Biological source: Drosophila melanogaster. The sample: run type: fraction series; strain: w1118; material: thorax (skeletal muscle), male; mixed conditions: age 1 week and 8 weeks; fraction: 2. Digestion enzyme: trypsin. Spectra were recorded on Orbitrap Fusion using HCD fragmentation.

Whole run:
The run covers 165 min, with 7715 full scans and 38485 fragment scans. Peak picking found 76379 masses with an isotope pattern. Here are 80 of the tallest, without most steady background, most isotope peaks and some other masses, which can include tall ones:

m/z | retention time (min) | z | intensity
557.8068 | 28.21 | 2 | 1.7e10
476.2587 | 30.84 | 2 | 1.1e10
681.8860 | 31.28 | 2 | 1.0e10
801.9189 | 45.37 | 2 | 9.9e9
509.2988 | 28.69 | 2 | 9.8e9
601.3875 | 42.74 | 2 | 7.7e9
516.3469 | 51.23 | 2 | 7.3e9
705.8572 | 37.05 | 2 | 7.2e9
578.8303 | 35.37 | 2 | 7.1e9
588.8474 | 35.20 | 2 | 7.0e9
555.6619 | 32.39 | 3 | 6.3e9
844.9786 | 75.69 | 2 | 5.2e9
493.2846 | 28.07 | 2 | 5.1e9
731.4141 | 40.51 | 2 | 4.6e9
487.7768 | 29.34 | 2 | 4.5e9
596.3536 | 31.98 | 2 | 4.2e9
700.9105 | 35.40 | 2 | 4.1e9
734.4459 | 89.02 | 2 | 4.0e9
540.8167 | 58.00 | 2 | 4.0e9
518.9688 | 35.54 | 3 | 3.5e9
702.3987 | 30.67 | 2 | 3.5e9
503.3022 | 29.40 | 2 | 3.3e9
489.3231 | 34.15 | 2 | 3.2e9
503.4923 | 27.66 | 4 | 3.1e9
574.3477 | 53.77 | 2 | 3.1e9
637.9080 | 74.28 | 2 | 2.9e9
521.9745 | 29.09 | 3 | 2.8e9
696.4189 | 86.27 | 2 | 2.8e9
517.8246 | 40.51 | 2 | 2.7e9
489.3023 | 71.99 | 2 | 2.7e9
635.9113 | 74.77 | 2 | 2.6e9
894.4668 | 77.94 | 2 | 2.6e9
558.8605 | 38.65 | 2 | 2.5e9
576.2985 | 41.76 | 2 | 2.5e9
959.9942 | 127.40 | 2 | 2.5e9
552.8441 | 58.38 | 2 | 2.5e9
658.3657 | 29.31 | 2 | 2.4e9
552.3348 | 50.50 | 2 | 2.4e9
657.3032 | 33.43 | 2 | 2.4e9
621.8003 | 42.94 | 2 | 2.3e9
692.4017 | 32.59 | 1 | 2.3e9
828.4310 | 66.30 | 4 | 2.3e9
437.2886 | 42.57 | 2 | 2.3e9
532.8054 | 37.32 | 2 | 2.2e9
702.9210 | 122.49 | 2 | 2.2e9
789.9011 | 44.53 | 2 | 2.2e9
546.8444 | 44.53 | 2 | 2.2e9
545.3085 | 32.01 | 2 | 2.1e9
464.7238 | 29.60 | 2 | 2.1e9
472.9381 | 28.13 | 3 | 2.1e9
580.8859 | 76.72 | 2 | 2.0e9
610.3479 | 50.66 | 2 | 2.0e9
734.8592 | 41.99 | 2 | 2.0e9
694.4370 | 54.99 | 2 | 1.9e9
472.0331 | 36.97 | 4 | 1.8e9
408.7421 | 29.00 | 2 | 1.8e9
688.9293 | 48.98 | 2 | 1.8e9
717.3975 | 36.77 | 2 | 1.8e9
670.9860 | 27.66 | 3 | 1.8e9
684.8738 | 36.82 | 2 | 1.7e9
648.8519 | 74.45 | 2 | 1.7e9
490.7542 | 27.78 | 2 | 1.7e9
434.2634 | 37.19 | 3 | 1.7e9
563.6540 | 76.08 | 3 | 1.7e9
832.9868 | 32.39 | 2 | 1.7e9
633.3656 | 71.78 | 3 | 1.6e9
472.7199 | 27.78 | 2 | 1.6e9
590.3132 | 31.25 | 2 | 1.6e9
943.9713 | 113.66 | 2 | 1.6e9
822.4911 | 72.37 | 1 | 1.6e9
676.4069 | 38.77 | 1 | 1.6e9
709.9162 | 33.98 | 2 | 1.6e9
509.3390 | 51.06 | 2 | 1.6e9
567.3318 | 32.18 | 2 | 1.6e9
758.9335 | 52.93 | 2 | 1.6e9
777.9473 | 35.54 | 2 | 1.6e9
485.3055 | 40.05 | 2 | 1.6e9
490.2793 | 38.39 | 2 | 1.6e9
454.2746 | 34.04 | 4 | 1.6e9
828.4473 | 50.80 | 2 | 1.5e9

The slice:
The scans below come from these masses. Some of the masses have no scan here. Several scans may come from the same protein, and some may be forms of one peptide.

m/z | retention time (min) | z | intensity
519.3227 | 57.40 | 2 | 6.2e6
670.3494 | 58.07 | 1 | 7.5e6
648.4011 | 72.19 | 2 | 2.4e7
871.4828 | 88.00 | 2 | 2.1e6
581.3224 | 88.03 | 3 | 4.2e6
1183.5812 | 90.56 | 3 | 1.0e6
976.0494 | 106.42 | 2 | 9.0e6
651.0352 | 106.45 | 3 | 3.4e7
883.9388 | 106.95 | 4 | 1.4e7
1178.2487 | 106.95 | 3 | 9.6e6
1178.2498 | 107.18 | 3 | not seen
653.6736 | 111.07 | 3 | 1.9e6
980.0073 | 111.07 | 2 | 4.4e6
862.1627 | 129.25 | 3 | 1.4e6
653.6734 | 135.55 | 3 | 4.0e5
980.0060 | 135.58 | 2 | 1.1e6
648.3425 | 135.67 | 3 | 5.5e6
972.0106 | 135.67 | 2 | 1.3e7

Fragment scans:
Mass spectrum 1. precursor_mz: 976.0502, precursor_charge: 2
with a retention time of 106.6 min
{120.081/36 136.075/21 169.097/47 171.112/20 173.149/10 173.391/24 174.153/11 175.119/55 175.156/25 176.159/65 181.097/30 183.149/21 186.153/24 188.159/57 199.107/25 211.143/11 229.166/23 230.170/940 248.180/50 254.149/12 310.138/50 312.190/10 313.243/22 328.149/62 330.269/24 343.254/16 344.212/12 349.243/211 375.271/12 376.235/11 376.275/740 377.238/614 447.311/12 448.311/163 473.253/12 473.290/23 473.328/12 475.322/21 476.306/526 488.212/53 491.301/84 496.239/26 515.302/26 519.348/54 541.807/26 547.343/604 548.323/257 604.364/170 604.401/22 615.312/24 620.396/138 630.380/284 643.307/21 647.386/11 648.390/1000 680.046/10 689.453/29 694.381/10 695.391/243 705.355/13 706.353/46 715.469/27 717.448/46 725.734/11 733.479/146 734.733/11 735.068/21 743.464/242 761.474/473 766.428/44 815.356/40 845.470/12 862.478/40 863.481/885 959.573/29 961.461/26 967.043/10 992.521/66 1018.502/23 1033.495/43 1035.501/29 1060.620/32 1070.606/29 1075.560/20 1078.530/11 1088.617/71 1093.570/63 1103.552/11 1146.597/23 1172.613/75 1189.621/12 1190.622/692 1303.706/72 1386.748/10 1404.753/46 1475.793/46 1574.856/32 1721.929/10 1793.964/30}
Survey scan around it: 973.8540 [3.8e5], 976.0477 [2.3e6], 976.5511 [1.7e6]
Possible sequences:
- [TMT6plex]-FVATLPTEPAFGDK[TMT6plex] (prob. 0.99)
Source protein: Uncharacterized protein, isoform H (CG17926, M9NFP8)
Annotated peaks: 376.275: y1, 491.301: y2, 548.323: y3, 695.391: y4, 766.428: y5, 863.481: y6, 992.521: y7, 1093.570: y8, 1190.622: y9, 1303.706: y10, 1404.753: y11, 1475.793: y12, 1574.856: y13, 377.238: b1, 476.306: b2, 547.343: b3, 648.390: b4, 761.474: b5, 959.573: b7, 1088.617: b8, 473.290: y2-H2O, 845.470: y6-H2O, 1075.560: y8-H2O, 1172.613: y9-H2O, 1386.748: y11-H2O, 630.380: b4-H2O, 743.464: b5-H2O, 1070.606: b8-H2O, 349.243: a1, 448.311: a2, 519.348: a3, 620.396: a4, 733.479: a5, 1060.620: a8, 967.043: precursor-H2O++, 169.097: int PA, 171.112: int VA, 181.097: int PT-H2O, 183.149: int LP-CO, 199.107: int PT, 211.143: int LP, 310.138: int PTE-H2O, 312.190: int TLP, 328.149: int PTE, 488.212: int PAFGD, 496.239: int PTEPA, 643.307: int PTEPAF, 120.081: imm(F), 230.170: intact tag

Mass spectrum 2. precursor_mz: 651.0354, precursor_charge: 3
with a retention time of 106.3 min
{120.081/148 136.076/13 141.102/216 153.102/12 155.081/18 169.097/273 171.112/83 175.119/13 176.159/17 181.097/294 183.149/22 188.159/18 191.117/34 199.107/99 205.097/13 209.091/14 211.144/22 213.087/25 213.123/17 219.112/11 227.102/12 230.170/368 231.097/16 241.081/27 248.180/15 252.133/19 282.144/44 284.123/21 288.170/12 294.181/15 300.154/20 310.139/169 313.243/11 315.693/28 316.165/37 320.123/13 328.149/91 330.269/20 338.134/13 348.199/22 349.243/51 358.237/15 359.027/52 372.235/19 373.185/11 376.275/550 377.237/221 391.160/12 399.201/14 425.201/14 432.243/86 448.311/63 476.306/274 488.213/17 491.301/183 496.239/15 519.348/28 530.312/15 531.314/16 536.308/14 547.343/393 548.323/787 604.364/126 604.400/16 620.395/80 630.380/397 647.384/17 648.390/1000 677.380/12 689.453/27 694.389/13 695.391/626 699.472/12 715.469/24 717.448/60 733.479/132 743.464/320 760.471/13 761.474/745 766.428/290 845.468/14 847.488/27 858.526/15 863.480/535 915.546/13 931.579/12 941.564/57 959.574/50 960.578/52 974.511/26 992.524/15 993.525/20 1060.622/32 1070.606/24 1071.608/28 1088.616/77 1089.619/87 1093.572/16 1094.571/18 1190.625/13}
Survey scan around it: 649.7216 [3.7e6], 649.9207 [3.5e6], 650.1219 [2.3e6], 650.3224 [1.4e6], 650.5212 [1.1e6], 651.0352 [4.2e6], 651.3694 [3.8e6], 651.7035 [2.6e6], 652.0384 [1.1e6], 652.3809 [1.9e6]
The same neutral mass as scan 1, in a different charge state and at about the same time. The peaks in common include that scan's y2, y3, y4, y5, y6, y7, y8 and y9.
Possible sequences:
- [TMT6plex]-FVATLPTEPAFGDK[TMT6plex] (prob. 0.99)
Source protein: Uncharacterized protein, isoform H (CG17926, M9NFP8)
Annotated peaks: 376.275: y1, 491.301: y2, 548.323: y3, 695.391: y4, 348.199: y4++, 766.428: y5, 863.480: y6, 432.243: y6++, 992.524: y7, 1093.572: y8, 1190.625: y9, 377.237: b1, 476.306: b2, 547.343: b3, 648.390: b4, 761.474: b5, 858.526: b6, 959.574: b7, 1088.616: b8, 530.312: y3-H2O, 677.380: y4-H2O, 845.468: y6-H2O, 974.511: y7-H2O, 630.380: b4-H2O, 743.464: b5-H2O, 941.564: b7-H2O, 1070.606: b8-H2O, 349.243: a1, 448.311: a2, 519.348: a3, 620.395: a4, 733.479: a5, 931.579: a7, 1060.622: a8, 141.102: int PA-CO, 169.097: int PA, 171.112: int VA, 181.097: int PT-H2O, 183.149: int LP-CO, 191.117: int AF-CO, 199.107: int PT, 205.097: int FG, 209.091: int EP-H2O, 211.144: int LP, 213.087: int TE-H2O, 219.112: int AF, 227.102: int EP, 231.097: int TE, 310.139: int PTE-H2O, 316.165: int PAF, 320.123: int FGD, 328.149: int PTE, 373.185: int PAFG, 391.160: int AFGD, 425.201: int PTEP, 488.213: int PAFGD, 496.239: int PTEPA, 120.081: imm(F), 230.170: intact tag, 960.578: b7 isotope, 1071.608: b8-H2O isotope, 1089.619: b8 isotope, 1094.571: y8 isotope

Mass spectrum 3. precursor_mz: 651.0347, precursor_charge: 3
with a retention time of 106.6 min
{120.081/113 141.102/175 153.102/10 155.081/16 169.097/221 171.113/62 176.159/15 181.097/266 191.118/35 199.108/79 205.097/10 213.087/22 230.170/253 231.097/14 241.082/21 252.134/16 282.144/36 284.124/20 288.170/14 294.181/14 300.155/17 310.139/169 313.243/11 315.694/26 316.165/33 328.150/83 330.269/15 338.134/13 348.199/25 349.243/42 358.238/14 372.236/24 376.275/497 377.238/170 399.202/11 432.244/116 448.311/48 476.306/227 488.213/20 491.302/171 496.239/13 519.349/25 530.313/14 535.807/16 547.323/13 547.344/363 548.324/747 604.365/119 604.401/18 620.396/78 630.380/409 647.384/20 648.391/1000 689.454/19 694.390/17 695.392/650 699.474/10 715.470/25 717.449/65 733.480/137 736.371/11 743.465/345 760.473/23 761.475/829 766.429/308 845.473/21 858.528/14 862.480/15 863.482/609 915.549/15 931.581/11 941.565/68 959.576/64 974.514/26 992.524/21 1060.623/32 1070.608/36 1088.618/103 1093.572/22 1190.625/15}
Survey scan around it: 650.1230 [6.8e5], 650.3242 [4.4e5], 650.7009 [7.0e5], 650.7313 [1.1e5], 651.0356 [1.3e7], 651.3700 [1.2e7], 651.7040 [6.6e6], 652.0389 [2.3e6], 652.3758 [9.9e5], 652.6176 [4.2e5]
The same precursor as scan 2 and at about the same time. The peaks in common include scan 2's y4, y4++, y5, y6, y6++, y7, y8 and y9.
Possible sequences:
- [TMT6plex]-FVATLPTEPAFGDK[TMT6plex] (prob. 0.99)
Source protein: Uncharacterized protein, isoform H (CG17926, M9NFP8)
Annotated peaks: 376.275: y1, 491.302: y2, 548.324: y3, 695.392: y4, 348.199: y4++, 766.429: y5, 863.482: y6, 432.244: y6++, 992.524: y7, 1093.572: y8, 1190.625: y9, 377.238: b1, 476.306: b2, 547.344: b3, 648.391: b4, 761.475: b5, 858.528: b6, 959.576: b7, 1088.618: b8, 530.313: y3-H2O, 845.473: y6-H2O, 974.514: y7-H2O, 630.380: b4-H2O, 743.465: b5-H2O, 941.565: b7-H2O, 1070.608: b8-H2O, 349.243: a1, 448.311: a2, 519.349: a3, 620.396: a4, 733.480: a5, 931.581: a7, 1060.623: a8, 141.102: int PA-CO, 169.097: int PA, 171.113: int VA, 181.097: int PT-H2O, 199.108: int PT, 205.097: int FG, 213.087: int TE-H2O, 231.097: int TE, 310.139: int PTE-H2O, 316.165: int PAF, 328.150: int PTE, 488.213: int PAFGD, 496.239: int PTEPA, 120.081: imm(F), 230.170: intact tag

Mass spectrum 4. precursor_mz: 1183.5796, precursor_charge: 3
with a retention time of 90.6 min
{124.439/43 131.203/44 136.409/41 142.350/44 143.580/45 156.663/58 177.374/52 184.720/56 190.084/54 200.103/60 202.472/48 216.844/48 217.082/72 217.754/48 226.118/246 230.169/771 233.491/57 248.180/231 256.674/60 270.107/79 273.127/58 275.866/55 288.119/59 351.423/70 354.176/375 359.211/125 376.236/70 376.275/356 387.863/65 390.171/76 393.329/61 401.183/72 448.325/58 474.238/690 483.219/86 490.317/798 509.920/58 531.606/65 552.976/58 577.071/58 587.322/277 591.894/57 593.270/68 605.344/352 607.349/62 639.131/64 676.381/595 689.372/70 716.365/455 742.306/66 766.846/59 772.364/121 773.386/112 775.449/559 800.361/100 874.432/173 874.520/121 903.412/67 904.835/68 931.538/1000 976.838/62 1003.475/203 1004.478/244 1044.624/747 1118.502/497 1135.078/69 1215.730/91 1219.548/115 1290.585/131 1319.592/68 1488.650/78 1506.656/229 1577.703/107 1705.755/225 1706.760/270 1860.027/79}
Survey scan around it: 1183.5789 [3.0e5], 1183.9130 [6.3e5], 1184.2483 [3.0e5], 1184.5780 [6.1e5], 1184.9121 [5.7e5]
Possible sequences:
- [TMT6plex]-EDLEGTEDTASEAQPQQEM[Oxidation]GILGVVADNK[TMT6plex] (prob. 0.99)
Source protein: Uncharacterized protein, isoform H (CG17926, M9NFP8)
Annotated peaks: 376.275: y1, 490.317: y2, 605.344: y3, 676.381: y4, 775.449: y5, 874.520: y6, 931.538: y7, 1044.624: y8, 359.211: b1, 474.238: b2, 587.322: b3, 716.365: b4, 773.386: b5, 874.432: b6, 1003.475: b7, 1118.502: b8, 1219.548: b9, 1290.585: b10, 1506.656: b12, 1577.703: b13, 1705.755: b14, 1488.650: b12-H2O, 200.103: int AQ, 217.082: int DT, 226.118: int QP, 270.107: int EGT-H2O, 288.119: int EGT, 354.176: int QPQ, 483.219: int PQQE, 230.169: intact tag, 1004.478: b7 isotope, 1706.760: b14 isotope

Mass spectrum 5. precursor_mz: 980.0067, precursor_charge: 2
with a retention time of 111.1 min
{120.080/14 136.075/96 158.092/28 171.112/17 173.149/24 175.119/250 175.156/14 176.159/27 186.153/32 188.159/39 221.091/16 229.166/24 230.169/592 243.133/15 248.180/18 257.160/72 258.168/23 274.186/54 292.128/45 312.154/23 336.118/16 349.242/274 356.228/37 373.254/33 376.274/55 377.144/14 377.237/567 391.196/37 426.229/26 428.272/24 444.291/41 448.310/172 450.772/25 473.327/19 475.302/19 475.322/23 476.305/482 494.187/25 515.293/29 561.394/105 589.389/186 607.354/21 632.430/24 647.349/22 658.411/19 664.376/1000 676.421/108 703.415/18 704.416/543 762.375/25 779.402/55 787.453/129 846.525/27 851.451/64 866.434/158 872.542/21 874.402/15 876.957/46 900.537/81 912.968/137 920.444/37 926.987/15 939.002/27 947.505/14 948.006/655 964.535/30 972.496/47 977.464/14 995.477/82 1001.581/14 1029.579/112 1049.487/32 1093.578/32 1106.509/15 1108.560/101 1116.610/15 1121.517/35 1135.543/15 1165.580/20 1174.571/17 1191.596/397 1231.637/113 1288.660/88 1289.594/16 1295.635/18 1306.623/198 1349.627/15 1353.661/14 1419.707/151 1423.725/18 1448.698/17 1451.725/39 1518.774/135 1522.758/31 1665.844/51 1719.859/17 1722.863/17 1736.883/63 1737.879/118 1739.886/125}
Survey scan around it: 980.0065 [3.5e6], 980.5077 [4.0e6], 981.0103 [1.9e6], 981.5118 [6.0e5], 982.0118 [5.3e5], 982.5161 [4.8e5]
Possible sequences:
- [TMT6plex]-FVIDM[Oxidation]LESDGYAVVR (prob. 0.99)
Source protein: Uncharacterized protein, isoform H (CG17926, M9NFP8)
Annotated peaks: 175.119: y1, 274.186: y2, 373.254: y3, 444.291: y4, 607.354: y5, 664.376: y6, 779.402: y7, 866.434: y8, 995.477: y9, 1108.560: y10, 377.237: b1, 476.305: b2, 589.389: b3, 704.416: b4, 851.451: b5, 964.535: b6, 1093.578: b7, 1295.635: b9, 158.092: y1-NH3, 257.160: y2-NH3, 356.228: y3-NH3, 647.349: y6-NH3, 762.375: y7-NH3, 977.464: y9-H2O, 1191.596: y11-CH4SO, 1306.623: y12-CH4SO, 1419.707: y13-CH4SO, 1518.774: y14-CH4SO, 787.453: b5-CH4SO, 900.537: b6-CH4SO, 1029.579: b7-CH4SO, 1116.610: b8-CH4SO, 1231.637: b9-CH4SO, 1288.660: b10-CH4SO, 1451.725: b11-CH4SO, 1522.758: b12-CH4SO, 349.242: a1, 448.310: a2, 561.394: a3, 676.421: a4, 948.006: precursor-CH4SO++, 171.112: int AV, 221.091: int GY, 243.133: int LE, 292.128: int GYA, 336.118: int DGY, 391.196: int GYAV, 120.080: imm(F), 136.075: imm(Y), 230.169: intact tag

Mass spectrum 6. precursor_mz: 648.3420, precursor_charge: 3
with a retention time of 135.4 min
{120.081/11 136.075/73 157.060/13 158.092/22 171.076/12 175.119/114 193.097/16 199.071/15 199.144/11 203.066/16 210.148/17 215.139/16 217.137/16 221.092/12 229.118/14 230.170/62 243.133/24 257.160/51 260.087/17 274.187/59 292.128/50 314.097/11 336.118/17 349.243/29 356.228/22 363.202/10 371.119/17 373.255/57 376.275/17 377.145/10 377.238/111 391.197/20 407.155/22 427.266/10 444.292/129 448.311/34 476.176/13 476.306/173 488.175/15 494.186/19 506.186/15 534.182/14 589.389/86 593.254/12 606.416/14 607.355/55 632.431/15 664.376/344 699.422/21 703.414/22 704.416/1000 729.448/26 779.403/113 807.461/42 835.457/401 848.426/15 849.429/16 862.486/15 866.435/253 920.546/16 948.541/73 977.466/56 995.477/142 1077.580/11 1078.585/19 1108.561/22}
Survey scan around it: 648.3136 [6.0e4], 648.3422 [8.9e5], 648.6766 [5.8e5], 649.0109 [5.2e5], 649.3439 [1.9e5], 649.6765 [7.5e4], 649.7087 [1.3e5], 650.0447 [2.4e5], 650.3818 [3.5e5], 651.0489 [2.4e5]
Compared with scan 5, this peptide measures about 15.99 Da lighter. Recurring here: scan 5's y3, y4, y5, y6, y7, y8, y9 and y10. Shifted by that mass: scan 5's b5 to 835.457, b6 to 948.541, b7 to 1077.580.
Possible sequences:
- [TMT6plex]-FVIDMLESDGYAVVR (prob. 0.99)
Source protein: Uncharacterized protein, isoform H (CG17926, M9NFP8)
Annotated peaks: 175.119: y1, 274.187: y2, 373.255: y3, 444.292: y4, 607.355: y5, 664.376: y6, 779.403: y7, 866.435: y8, 995.477: y9, 1108.561: y10, 377.238: b1, 476.306: b2, 589.389: b3, 704.416: b4, 835.457: b5, 948.541: b6, 1077.580: b7, 158.092: y1-NH3, 257.160: y2-NH3, 356.228: y3-NH3, 427.266: y4-NH3, 848.426: y8-H2O, 977.466: y9-H2O, 349.243: a1, 448.311: a2, 807.461: a5, 920.546: a6, 193.097: int GY-CO, 199.144: int VV, 203.066: int SD, 215.139: int LE-CO, 221.092: int GY, 229.118: int ID, 243.133: int LE, 260.087: int SDG, 292.128: int GYA, 336.118: int DGY, 391.197: int GYAV, 407.155: int DGYA, 120.081: imm(F), 136.075: imm(Y), 230.170: intact tag, 849.429: y8-H2O isotope

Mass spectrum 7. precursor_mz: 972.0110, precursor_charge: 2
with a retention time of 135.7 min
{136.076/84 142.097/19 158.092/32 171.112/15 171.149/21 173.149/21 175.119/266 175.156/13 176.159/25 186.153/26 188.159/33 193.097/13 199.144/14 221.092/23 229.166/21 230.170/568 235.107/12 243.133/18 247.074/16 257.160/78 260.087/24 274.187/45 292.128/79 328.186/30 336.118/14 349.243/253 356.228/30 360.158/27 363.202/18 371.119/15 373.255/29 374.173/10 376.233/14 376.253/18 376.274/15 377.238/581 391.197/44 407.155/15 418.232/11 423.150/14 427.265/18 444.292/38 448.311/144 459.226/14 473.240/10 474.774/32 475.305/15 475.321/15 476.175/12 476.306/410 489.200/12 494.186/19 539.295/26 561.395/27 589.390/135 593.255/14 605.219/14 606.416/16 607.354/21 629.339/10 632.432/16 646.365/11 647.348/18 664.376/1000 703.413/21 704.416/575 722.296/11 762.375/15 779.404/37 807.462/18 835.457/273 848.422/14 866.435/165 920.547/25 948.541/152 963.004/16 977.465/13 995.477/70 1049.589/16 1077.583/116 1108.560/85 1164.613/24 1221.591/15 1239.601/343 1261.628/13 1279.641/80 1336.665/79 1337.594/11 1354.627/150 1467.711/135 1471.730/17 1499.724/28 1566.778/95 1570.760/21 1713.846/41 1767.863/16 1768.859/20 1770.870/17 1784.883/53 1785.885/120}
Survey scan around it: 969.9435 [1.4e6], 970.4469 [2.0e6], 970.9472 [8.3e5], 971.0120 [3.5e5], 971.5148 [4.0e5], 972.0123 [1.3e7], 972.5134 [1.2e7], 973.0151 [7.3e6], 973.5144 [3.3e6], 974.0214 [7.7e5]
Same neutral mass as scan 6, in a different charge state and at about the same time. Shared peaks include that scan's y3, y4, y5, y6, y7, y8, y9 and y10.
Possible sequences:
- [TMT6plex]-FVIDMLESDGYAVVR (prob. 0.99)
Source protein: Uncharacterized protein, isoform H (CG17926, M9NFP8)
Annotated peaks: 175.119: y1, 274.187: y2, 373.255: y3, 444.292: y4, 607.354: y5, 664.376: y6, 779.404: y7, 866.435: y8, 995.477: y9, 1108.560: y10, 1239.601: y11, 1354.627: y12, 1467.711: y13, 1566.778: y14, 377.238: b1, 476.306: b2, 589.390: b3, 704.416: b4, 835.457: b5, 948.541: b6, 1077.583: b7, 1164.613: b8, 1279.641: b9, 1336.665: b10, 1499.724: b11, 1570.760: b12, 158.092: y1-NH3, 257.160: y2-NH3, 356.228: y3-NH3, 427.265: y4-NH3, 647.348: y6-NH3, 762.375: y7-NH3, 848.422: y8-H2O, 977.465: y9-H2O, 1221.591: y11-H2O, 1337.594: y12-NH3, 1261.628: b9-H2O, 349.243: a1, 448.311: a2, 561.395: a3, 807.462: a5, 920.547: a6, 1049.589: a7, 1471.730: a11, 963.004: precursor-H2O++, 171.112: int AV, 171.149: int VV-CO, 193.097: int GY-CO, 199.144: int VV, 221.092: int GY, 235.107: int YA, 243.133: int LE, 247.074: int DM, 260.087: int SDG, 292.128: int GYA, 328.186: int VID, 336.118: int DGY, 360.158: int IDM, 374.173: int MLE, 391.197: int GYAV, 407.155: int DGYA, 423.150: int SDGY, 459.226: int VIDM, 473.240: int IDML, 489.200: int DMLE, 136.076: imm(Y), 230.170: intact tag

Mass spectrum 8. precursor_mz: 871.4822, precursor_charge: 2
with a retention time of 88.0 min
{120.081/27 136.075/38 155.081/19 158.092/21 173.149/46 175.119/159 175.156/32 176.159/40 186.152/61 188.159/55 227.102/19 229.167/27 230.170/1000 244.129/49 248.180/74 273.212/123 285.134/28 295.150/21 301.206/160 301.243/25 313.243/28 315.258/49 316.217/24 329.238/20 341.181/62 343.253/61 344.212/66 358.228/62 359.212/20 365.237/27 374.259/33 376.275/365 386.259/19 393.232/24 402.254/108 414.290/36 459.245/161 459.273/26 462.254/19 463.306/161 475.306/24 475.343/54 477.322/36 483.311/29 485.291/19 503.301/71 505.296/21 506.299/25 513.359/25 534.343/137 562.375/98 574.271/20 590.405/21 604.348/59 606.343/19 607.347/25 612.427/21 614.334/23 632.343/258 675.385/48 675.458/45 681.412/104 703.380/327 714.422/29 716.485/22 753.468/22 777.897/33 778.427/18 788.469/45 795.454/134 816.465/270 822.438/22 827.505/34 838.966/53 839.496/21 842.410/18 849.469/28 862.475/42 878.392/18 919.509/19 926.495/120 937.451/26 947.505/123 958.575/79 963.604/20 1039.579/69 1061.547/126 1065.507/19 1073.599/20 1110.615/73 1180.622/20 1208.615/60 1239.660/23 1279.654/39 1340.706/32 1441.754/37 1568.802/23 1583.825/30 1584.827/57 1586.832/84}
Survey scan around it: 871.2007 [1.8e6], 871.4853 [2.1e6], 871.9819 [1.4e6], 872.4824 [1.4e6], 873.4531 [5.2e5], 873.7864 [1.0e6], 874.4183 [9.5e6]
Possible sequences:
- [TMT6plex]-ATTEALMNFASK[TMT6plex] (prob. 0.99)
Source protein: RE33655p (Dmel\CG34141, Q0E9E6)
Annotated peaks: 376.275: y1, 463.306: y2, 534.343: y3, 681.412: y4, 795.454: y5, 926.495: y6, 1039.579: y7, 1110.615: y8, 1239.660: y9, 1340.706: y10, 1441.754: y11, 301.206: b1, 402.254: b2, 503.301: b3, 632.343: b4, 703.380: b5, 816.465: b6, 947.505: b7, 1061.547: b8, 1208.615: b9, 1279.654: b10, 778.427: y5-NH3, 485.291: b3-H2O, 614.334: b4-H2O, 273.212: a1, 374.259: a2, 475.306: a3, 604.348: a4, 675.385: a5, 788.469: a6, 919.509: a7, 1180.622: a9, 862.475: precursor-H2O++, 120.081: imm(F), 230.170: intact tag

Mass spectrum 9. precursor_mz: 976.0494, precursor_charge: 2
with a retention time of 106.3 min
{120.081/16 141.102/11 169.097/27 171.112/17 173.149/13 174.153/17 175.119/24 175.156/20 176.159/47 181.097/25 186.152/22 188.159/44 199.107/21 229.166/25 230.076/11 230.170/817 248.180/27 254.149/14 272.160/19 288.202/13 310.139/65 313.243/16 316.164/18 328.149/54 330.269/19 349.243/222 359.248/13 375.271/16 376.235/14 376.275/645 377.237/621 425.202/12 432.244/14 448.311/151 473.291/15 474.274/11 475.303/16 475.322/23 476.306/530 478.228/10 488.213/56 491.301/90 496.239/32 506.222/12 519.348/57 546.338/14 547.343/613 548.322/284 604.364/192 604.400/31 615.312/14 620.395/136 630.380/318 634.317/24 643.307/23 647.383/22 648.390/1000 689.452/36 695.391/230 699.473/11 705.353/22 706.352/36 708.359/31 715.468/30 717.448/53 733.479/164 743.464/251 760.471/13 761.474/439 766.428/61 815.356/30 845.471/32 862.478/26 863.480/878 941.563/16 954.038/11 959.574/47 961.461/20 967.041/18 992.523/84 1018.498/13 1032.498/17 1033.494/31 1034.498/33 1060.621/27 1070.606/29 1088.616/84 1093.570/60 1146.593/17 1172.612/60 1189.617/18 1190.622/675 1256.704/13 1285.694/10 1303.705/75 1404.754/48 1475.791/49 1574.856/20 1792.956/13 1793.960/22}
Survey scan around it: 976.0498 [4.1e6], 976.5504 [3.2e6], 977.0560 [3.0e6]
Same neutral mass as scan 2, at another charge and at about the same time. Recurring here: scan 2's y2, y3, y4, y5, y6, y7, y8 and y9.
Possible sequences:
- [TMT6plex]-FVATLPTEPAFGDK[TMT6plex] (prob. 0.99)
Source protein: Uncharacterized protein, isoform H (CG17926, M9NFP8)
Annotated peaks: 376.275: y1, 491.301: y2, 548.322: y3, 695.391: y4, 766.428: y5, 863.480: y6, 992.523: y7, 1093.570: y8, 1190.622: y9, 1303.705: y10, 1404.754: y11, 1475.791: y12, 1574.856: y13, 377.237: b1, 476.306: b2, 547.343: b3, 648.390: b4, 761.474: b5, 959.574: b7, 1088.616: b8, 1256.704: b10, 359.248: y1-NH3, 473.291: y2-H2O, 474.274: y2-NH3, 845.471: y6-H2O, 1172.612: y9-H2O, 1285.694: y10-H2O, 630.380: b4-H2O, 743.464: b5-H2O, 941.563: b7-H2O, 1070.606: b8-H2O, 349.243: a1, 448.311: a2, 519.348: a3, 620.395: a4, 733.479: a5, 1060.621: a8, 967.041: precursor-H2O++, 141.102: int PA-CO, 169.097: int PA, 171.112: int VA, 181.097: int PT-H2O, 199.107: int PT, 254.149: int VAT-H2O, 272.160: int VAT, 310.139: int PTE-H2O, 316.164: int PAF, 328.149: int PTE, 425.202: int PTEP, 488.213: int PAFGD, 496.239: int PTEPA, 643.307: int PTEPAF, 120.081: imm(F), 230.170: intact tag

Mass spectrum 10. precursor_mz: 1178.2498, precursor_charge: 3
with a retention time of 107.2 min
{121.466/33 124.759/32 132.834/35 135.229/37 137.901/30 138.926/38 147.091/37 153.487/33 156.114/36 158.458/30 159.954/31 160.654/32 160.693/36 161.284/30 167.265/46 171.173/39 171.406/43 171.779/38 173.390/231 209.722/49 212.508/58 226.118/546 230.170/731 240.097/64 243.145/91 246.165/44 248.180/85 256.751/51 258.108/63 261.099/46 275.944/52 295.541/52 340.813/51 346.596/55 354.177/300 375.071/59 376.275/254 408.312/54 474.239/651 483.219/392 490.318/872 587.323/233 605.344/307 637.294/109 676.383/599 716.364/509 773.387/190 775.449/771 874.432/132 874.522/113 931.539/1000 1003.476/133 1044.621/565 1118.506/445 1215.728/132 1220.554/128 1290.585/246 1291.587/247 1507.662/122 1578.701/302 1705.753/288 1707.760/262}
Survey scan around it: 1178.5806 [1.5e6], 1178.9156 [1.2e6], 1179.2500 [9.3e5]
Against scan 4, the neutral mass is about 15.99 Da lighter. The peaks in common include scan 4's y1, y2, y3, y4, y5, y6, y7 and y8.
Possible sequences:
- [TMT6plex]-EDLEGTEDTASEAQPQQEMGILGVVADNK[TMT6plex] (prob. 0.99)
Source protein: Uncharacterized protein, isoform H (CG17926, M9NFP8)
Annotated peaks: 376.275: y1, 490.318: y2, 605.344: y3, 676.383: y4, 775.449: y5, 874.522: y6, 931.539: y7, 1044.621: y8, 474.239: b2, 587.323: b3, 716.364: b4, 773.387: b5, 874.432: b6, 1003.476: b7, 1118.506: b8, 1290.585: b10, 1705.753: b14, 226.118: int QP, 240.097: int QE-H2O, 258.108: int QE, 354.177: int QPQ, 483.219: int PQQE, 230.170: intact tag, 1291.587: b10 isotope

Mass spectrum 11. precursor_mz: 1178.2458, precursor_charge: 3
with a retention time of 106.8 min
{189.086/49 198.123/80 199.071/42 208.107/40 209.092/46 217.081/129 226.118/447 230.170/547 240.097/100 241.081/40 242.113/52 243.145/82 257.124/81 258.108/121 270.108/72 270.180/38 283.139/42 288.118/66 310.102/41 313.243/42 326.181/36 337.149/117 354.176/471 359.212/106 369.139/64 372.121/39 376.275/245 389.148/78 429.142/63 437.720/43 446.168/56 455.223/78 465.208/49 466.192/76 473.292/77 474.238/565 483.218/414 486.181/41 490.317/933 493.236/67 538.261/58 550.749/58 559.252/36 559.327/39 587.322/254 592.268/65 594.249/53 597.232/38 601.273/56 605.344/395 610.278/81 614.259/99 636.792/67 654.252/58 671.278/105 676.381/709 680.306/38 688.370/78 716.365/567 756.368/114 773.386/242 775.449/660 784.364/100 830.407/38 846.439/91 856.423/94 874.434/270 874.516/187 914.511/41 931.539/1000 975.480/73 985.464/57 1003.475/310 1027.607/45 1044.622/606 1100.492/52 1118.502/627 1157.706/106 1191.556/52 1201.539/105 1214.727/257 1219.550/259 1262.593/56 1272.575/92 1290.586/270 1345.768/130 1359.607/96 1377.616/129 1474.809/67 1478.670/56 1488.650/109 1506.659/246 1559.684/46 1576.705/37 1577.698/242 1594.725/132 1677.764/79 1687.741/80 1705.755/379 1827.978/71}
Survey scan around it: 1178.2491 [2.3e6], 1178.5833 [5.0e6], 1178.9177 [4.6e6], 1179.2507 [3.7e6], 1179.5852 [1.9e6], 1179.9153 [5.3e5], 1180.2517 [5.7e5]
Same precursor as scan 10 and at about the same time. Shared peaks include scan 10's y1, y2, y3, y4, y5, y6, y7 and y8.
Possible sequences:
- [TMT6plex]-EDLEGTEDTASEAQPQQEMGILGVVADNK[TMT6plex] (prob. 0.99)
Source protein: Uncharacterized protein, isoform H (CG17926, M9NFP8)
Annotated peaks: 376.275: y1, 490.317: y2, 605.344: y3, 676.381: y4, 775.449: y5, 874.516: y6, 931.539: y7, 1044.622: y8, 1157.706: y9, 1214.727: y10, 1345.768: y11, 1474.809: y12, 1827.978: y15, 359.212: b1, 474.238: b2, 587.322: b3, 716.365: b4, 773.386: b5, 874.434: b6, 1003.475: b7, 1118.502: b8, 1219.550: b9, 1290.586: b10, 1377.616: b11, 1506.659: b12, 1577.698: b13, 1705.755: b14, 473.292: y2-NH3, 856.423: b6-H2O, 985.464: b7-H2O, 1100.492: b8-H2O, 1201.539: b9-H2O, 1272.575: b10-H2O, 1359.607: b11-H2O, 1488.650: b12-H2O, 1559.684: b13-H2O, 1687.741: b14-H2O, 559.327: a3, 688.370: a4, 846.439: a6, 975.480: a7, 1191.556: a9, 1262.593: a10, 1478.670: a12, 1677.764: a14, 189.086: int DT-CO, 198.123: int QP-CO, 199.071: int DT-H2O, 217.081: int DT, 226.118: int QP, 240.097: int QE-H2O, 257.124: int QQ, 258.108: int QE, 270.108: int EGT-H2O, 270.180: int LGV, 288.118: int EGT, 354.176: int QPQ, 389.148: int QEM, 446.168: int QEMG, 483.218: int PQQE, 614.259: int PQQEM, 671.278: int PQQEMG, 230.170: intact tag

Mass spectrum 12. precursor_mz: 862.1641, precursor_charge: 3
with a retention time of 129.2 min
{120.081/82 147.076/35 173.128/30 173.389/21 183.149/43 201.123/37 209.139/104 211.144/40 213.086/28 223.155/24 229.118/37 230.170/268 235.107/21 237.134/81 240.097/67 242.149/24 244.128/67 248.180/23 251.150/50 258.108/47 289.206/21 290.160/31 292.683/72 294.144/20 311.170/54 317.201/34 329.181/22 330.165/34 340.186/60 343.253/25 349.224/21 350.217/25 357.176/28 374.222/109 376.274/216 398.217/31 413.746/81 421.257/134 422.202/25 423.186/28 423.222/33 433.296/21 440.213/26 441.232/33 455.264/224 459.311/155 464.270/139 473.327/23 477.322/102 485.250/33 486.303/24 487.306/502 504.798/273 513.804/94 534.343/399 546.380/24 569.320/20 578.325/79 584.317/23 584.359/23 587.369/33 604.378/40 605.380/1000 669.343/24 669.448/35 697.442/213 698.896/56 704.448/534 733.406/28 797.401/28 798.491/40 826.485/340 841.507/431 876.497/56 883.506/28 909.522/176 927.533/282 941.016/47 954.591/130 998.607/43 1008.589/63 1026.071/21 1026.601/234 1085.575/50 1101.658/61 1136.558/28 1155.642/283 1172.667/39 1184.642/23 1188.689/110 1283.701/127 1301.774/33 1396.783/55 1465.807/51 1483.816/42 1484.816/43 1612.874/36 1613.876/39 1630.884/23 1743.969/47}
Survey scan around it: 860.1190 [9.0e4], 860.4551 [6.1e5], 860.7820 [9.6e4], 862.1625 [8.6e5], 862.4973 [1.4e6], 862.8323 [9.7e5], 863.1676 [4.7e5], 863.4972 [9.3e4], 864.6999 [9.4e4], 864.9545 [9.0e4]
Possible sequences:
- [TMT6plex]-SGLPLETVEQLSFIHVAGTK[TMT6plex] (prob. 0.99)
Source protein: Folylpolyglutamate synthase (Fpgs1, Q9VYL1)
Annotated peaks: 376.274: y1, 477.322: y2, 534.343: y3, 605.380: y4, 704.448: y5, 841.507: y6, 421.257: y6++, 954.591: y7, 1101.658: y8, 1188.689: y9, 1301.774: y10, 317.201: b1, 374.222: b2, 487.306: b3, 584.359: b4, 697.442: b5, 826.485: b6, 927.533: b7, 1026.601: b8, 1155.642: b9, 1283.701: b10, 1396.783: b11, 1483.816: b12, 1630.884: b13, 1743.969: b14, 941.016: b15++, 1026.071: b17++, 587.369: y4-H2O, 909.522: b7-H2O, 1008.589: b8-H2O, 1465.807: b12-H2O, 1612.874: b13-H2O, 289.206: a1, 459.311: a3, 669.448: a5, 798.491: a6, 998.607: a8, 173.128: int TV-CO, 183.149: int LP-CO, 201.123: int TV, 209.139: int HV-CO, 211.144: int LP, 223.155: int IH-CO, 229.118: int VE, 235.107: int SF, 237.134: int HV, 240.097: int EQ-H2O, 242.149: int QL, 251.150: int IH, 258.108: int EQ, 311.170: int QLS-H2O, 329.181: int QLS, 330.165: int ETV, 340.186: int PLE, 350.217: int IHV, 357.176: int VEQ, 398.217: int FIH, 441.232: int PLET, 485.250: int SFIH, 669.343: int PLETVE, 120.081: imm(F), 230.170: intact tag, 1484.816: b12 isotope, 1613.876: b13-H2O isotope

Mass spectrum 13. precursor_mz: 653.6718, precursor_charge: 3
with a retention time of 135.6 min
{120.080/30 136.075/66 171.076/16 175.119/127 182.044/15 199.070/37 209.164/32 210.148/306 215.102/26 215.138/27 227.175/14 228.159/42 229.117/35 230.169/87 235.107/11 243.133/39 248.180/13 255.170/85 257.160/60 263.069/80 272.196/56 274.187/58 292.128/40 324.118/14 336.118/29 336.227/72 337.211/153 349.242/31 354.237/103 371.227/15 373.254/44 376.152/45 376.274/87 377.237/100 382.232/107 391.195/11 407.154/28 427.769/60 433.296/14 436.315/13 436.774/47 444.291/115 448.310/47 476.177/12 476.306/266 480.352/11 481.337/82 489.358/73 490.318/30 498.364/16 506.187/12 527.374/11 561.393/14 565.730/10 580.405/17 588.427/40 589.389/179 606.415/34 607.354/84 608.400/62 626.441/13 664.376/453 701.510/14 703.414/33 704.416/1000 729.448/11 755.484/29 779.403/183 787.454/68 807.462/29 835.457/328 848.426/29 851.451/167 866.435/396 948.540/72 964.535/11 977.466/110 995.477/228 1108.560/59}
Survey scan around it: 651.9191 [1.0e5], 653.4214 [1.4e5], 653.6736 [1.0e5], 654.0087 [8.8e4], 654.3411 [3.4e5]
The same neutral mass as scan 5, at another charge, but 24 min later. Recurring here: that scan's y3, y4, y5, y6, y7, y8, y9 and y10.
Possible sequences:
- [TMT6plex]-FVIDM[Oxidation]LESDGYAVVR (prob. 0.99)
Source protein: Uncharacterized protein, isoform H (CG17926, M9NFP8)
Annotated peaks: 175.119: y1, 274.187: y2, 373.254: y3, 444.291: y4, 607.354: y5, 664.376: y6, 779.403: y7, 866.435: y8, 995.477: y9, 1108.560: y10, 377.237: b1, 476.306: b2, 589.389: b3, 704.416: b4, 851.451: b5, 964.535: b6, 257.160: y2-NH3, 848.426: y8-H2O, 977.466: y9-H2O, 787.454: b5-CH4SO, 349.242: a1, 448.310: a2, 561.393: a3, 215.138: int LE-CO, 229.117: int ID, 235.107: int YA, 243.133: int LE, 263.069: int DM[Oxidation], 292.128: int GYA, 336.118: int DGY, 376.152: int IDM[Oxidation], 391.195: int GYAV, 407.154: int DGYA, 120.080: imm(F), 136.075: imm(Y), 230.169: intact tag

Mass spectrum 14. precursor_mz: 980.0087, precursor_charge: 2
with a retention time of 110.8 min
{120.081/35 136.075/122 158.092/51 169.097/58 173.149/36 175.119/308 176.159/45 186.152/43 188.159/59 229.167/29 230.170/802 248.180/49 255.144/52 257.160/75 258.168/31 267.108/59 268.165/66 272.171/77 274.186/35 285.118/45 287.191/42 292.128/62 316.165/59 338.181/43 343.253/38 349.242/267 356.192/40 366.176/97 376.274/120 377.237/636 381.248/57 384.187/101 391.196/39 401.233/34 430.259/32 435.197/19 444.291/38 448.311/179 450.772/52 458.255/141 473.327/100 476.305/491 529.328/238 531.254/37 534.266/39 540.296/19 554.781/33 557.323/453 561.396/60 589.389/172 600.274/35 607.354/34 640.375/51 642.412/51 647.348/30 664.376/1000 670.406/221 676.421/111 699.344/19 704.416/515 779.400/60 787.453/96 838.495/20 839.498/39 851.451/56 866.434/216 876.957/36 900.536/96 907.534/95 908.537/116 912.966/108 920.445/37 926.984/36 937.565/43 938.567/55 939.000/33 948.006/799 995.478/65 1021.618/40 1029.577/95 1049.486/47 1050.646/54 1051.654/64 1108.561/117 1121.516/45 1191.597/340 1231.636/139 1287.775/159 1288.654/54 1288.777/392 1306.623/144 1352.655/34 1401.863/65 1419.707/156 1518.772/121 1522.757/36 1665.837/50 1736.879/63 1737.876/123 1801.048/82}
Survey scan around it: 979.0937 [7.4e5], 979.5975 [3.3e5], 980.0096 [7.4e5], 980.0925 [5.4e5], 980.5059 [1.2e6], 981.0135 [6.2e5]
The same precursor as scan 5 and at about the same time. Recurring here: scan 5's y2, y4, y5, y6, y7, y8, y9 and y10.
Possible sequences:
- [TMT6plex]-FVIDM[Oxidation]LESDGYAVVR (prob. 0.99)
Source protein: Uncharacterized protein, isoform H (CG17926, M9NFP8)
Annotated peaks: 175.119: y1, 274.186: y2, 444.291: y4, 607.354: y5, 664.376: y6, 779.400: y7, 866.434: y8, 995.478: y9, 1108.561: y10, 554.781: y10++, 377.237: b1, 476.305: b2, 589.389: b3, 704.416: b4, 851.451: b5, 1352.655: b10, 158.092: y1-NH3, 257.160: y2-NH3, 647.348: y6-NH3, 1191.597: y11-CH4SO, 1306.623: y12-CH4SO, 1419.707: y13-CH4SO, 1518.772: y14-CH4SO, 787.453: b5-CH4SO, 900.536: b6-CH4SO, 1029.577: b7-CH4SO, 1231.636: b9-CH4SO, 1288.654: b10-CH4SO, 1522.757: b12-CH4SO, 349.242: a1, 448.311: a2, 561.396: a3, 676.421: a4, 948.006: precursor-CH4SO++, 292.128: int GYA, 391.196: int GYAV, 120.081: imm(F), 136.075: imm(Y), 230.170: intact tag

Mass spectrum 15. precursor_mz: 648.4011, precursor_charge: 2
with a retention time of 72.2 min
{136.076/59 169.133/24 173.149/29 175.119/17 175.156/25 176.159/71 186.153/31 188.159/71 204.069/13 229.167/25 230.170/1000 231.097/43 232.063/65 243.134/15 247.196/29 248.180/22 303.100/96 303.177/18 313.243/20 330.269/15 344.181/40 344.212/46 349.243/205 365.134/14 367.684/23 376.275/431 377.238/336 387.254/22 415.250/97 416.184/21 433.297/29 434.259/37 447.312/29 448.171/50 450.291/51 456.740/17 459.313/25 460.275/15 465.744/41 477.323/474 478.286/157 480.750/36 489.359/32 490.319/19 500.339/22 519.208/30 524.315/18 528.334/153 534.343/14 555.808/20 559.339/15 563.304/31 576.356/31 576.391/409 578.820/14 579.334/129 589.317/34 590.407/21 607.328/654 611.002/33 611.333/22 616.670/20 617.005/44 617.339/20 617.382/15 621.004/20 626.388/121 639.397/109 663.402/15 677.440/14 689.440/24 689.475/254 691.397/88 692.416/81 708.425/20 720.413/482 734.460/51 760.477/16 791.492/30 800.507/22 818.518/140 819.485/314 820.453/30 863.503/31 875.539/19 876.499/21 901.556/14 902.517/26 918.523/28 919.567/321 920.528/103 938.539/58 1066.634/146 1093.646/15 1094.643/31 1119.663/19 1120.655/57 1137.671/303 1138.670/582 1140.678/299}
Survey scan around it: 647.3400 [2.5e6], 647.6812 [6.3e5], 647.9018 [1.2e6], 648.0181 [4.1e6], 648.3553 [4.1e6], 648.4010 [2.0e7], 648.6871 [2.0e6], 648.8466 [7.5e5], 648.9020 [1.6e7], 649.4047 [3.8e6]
Possible sequences:
- [TMT6plex]-FTEIVTK[TMT6plex] (prob. 0.99)
Source protein: Protein HBS1 (HBS1, Q9W074)
Annotated peaks: 376.275: y1, 477.323: y2, 576.391: y3, 689.475: y4, 818.518: y5, 919.567: y6, 377.238: b1, 478.286: b2, 607.328: b3, 720.413: b4, 819.485: b5, 920.528: b6, 459.313: y2-H2O, 800.507: y5-H2O, 901.556: y6-H2O, 460.275: b2-H2O, 589.317: b3-H2O, 902.517: b6-H2O, 349.243: a1, 450.291: a2, 579.334: a3, 692.416: a4, 639.397: precursor-H2O++, 231.097: int TE, 243.134: int EI, 344.181: int TEI, 230.170: intact tag

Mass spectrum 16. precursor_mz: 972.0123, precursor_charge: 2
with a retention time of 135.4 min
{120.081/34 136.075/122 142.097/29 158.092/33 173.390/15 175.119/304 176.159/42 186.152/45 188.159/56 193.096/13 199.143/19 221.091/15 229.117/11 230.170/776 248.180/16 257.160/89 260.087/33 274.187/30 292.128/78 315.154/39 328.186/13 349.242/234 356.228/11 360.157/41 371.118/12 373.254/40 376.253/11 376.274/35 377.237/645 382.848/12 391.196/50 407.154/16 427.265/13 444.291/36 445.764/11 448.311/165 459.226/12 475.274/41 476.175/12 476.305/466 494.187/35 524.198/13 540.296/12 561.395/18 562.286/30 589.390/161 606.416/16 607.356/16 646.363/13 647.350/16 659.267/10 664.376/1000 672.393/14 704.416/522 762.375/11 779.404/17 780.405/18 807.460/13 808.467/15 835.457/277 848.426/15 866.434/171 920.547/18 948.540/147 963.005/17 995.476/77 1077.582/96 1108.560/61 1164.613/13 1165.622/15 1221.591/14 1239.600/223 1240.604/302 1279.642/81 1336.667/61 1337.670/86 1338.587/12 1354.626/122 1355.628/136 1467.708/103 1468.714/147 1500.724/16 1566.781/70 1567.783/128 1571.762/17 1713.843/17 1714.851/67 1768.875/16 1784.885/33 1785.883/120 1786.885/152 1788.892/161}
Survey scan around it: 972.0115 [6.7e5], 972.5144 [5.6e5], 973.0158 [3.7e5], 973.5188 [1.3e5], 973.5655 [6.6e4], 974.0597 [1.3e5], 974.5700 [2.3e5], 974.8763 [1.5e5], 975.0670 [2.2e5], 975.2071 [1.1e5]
Same precursor as scan 7 and at about the same time. The peaks in common include that scan's y7, y8, y9, y10, y11, y12, y13 and y14.
Possible sequences:
- [TMT6plex]-FVIDMLESDGYAVVR (prob. 0.99)
Source protein: Uncharacterized protein, isoform H (CG17926, M9NFP8)
Annotated peaks: 175.119: y1, 274.187: y2, 373.254: y3, 444.291: y4, 607.356: y5, 664.376: y6, 779.404: y7, 866.434: y8, 995.476: y9, 1108.560: y10, 1239.600: y11, 1354.626: y12, 1467.708: y13, 1566.781: y14, 377.237: b1, 476.305: b2, 589.390: b3, 704.416: b4, 835.457: b5, 948.540: b6, 1077.582: b7, 1164.613: b8, 1279.642: b9, 1336.667: b10, 158.092: y1-NH3, 257.160: y2-NH3, 356.228: y3-NH3, 427.265: y4-NH3, 647.350: y6-NH3, 762.375: y7-NH3, 848.426: y8-H2O, 1221.591: y11-H2O, 349.242: a1, 448.311: a2, 561.395: a3, 807.460: a5, 920.547: a6, 963.005: precursor-H2O++, 193.096: int GY-CO, 199.143: int VV, 221.091: int GY, 229.117: int ID, 260.087: int SDG, 292.128: int GYA, 328.186: int VID, 360.157: int IDM, 391.196: int GYAV, 407.154: int DGYA, 459.226: int VIDM, 120.081: imm(F), 136.075: imm(Y), 230.170: intact tag, 1165.622: b8 isotope, 1240.604: y11 isotope, 1337.670: b10 isotope, 1355.628: y12 isotope, 1468.714: y13 isotope, 1567.783: y14 isotope

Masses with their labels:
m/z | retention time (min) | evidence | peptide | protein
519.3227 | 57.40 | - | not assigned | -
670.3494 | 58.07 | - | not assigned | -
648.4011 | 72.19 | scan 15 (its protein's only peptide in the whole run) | [TMT6plex]-FTEIVTK[TMT6plex] | HBS1 (rests on one peptide)
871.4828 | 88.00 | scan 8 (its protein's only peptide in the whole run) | [TMT6plex]-ATTEALMNFASK[TMT6plex] | RE33655p (Q0E9E6) (rests on one peptide)
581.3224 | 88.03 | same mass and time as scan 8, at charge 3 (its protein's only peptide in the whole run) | [TMT6plex]-ATTEALMNFASK[TMT6plex] | RE33655p (Q0E9E6) (rests on one peptide)
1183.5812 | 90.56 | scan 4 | [TMT6plex]-EDLEGTEDTASEAQPQQEM[Oxidation]GILGVVADNK[TMT6plex] | Uncharacterized protein, isoform H (M9NFP8)
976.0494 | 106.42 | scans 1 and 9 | [TMT6plex]-FVATLPTEPAFGDK[TMT6plex] | Uncharacterized protein, isoform H (M9NFP8)
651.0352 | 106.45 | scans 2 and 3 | [TMT6plex]-FVATLPTEPAFGDK[TMT6plex] | Uncharacterized protein, isoform H (M9NFP8)
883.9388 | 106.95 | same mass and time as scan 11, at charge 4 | [TMT6plex]-EDLEGTEDTASEAQPQQEMGILGVVADNK[TMT6plex] | Uncharacterized protein, isoform H (M9NFP8)
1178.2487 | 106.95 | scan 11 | [TMT6plex]-EDLEGTEDTASEAQPQQEMGILGVVADNK[TMT6plex] | Uncharacterized protein, isoform H (M9NFP8)
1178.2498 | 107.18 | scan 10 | [TMT6plex]-EDLEGTEDTASEAQPQQEMGILGVVADNK[TMT6plex] | Uncharacterized protein, isoform H (M9NFP8)
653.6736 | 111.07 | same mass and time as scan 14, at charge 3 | [TMT6plex]-FVIDM[Oxidation]LESDGYAVVR | Uncharacterized protein, isoform H (M9NFP8)
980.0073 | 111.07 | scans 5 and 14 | [TMT6plex]-FVIDM[Oxidation]LESDGYAVVR | Uncharacterized protein, isoform H (M9NFP8)
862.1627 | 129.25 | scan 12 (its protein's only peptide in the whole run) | [TMT6plex]-SGLPLETVEQLSFIHVAGTK[TMT6plex] | Fpgs1 (rests on one peptide)
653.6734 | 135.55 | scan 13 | [TMT6plex]-FVIDM[Oxidation]LESDGYAVVR | Uncharacterized protein, isoform H (M9NFP8)
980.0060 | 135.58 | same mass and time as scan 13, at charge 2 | [TMT6plex]-FVIDM[Oxidation]LESDGYAVVR | Uncharacterized protein, isoform H (M9NFP8)
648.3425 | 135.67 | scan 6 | [TMT6plex]-FVIDMLESDGYAVVR | Uncharacterized protein, isoform H (M9NFP8)
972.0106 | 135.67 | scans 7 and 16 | [TMT6plex]-FVIDMLESDGYAVVR | Uncharacterized protein, isoform H (M9NFP8)

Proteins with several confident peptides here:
- Scans 1, 2, 3, 4, 5, 6, 7, 9, 10, 11, 13, 14 and 16: 3 peptides of Uncharacterized protein, isoform H (CG17926, M9NFP8). These scans cover residues 1206-1234, 1619-1633 and 2166-2179 of its 2540 residues.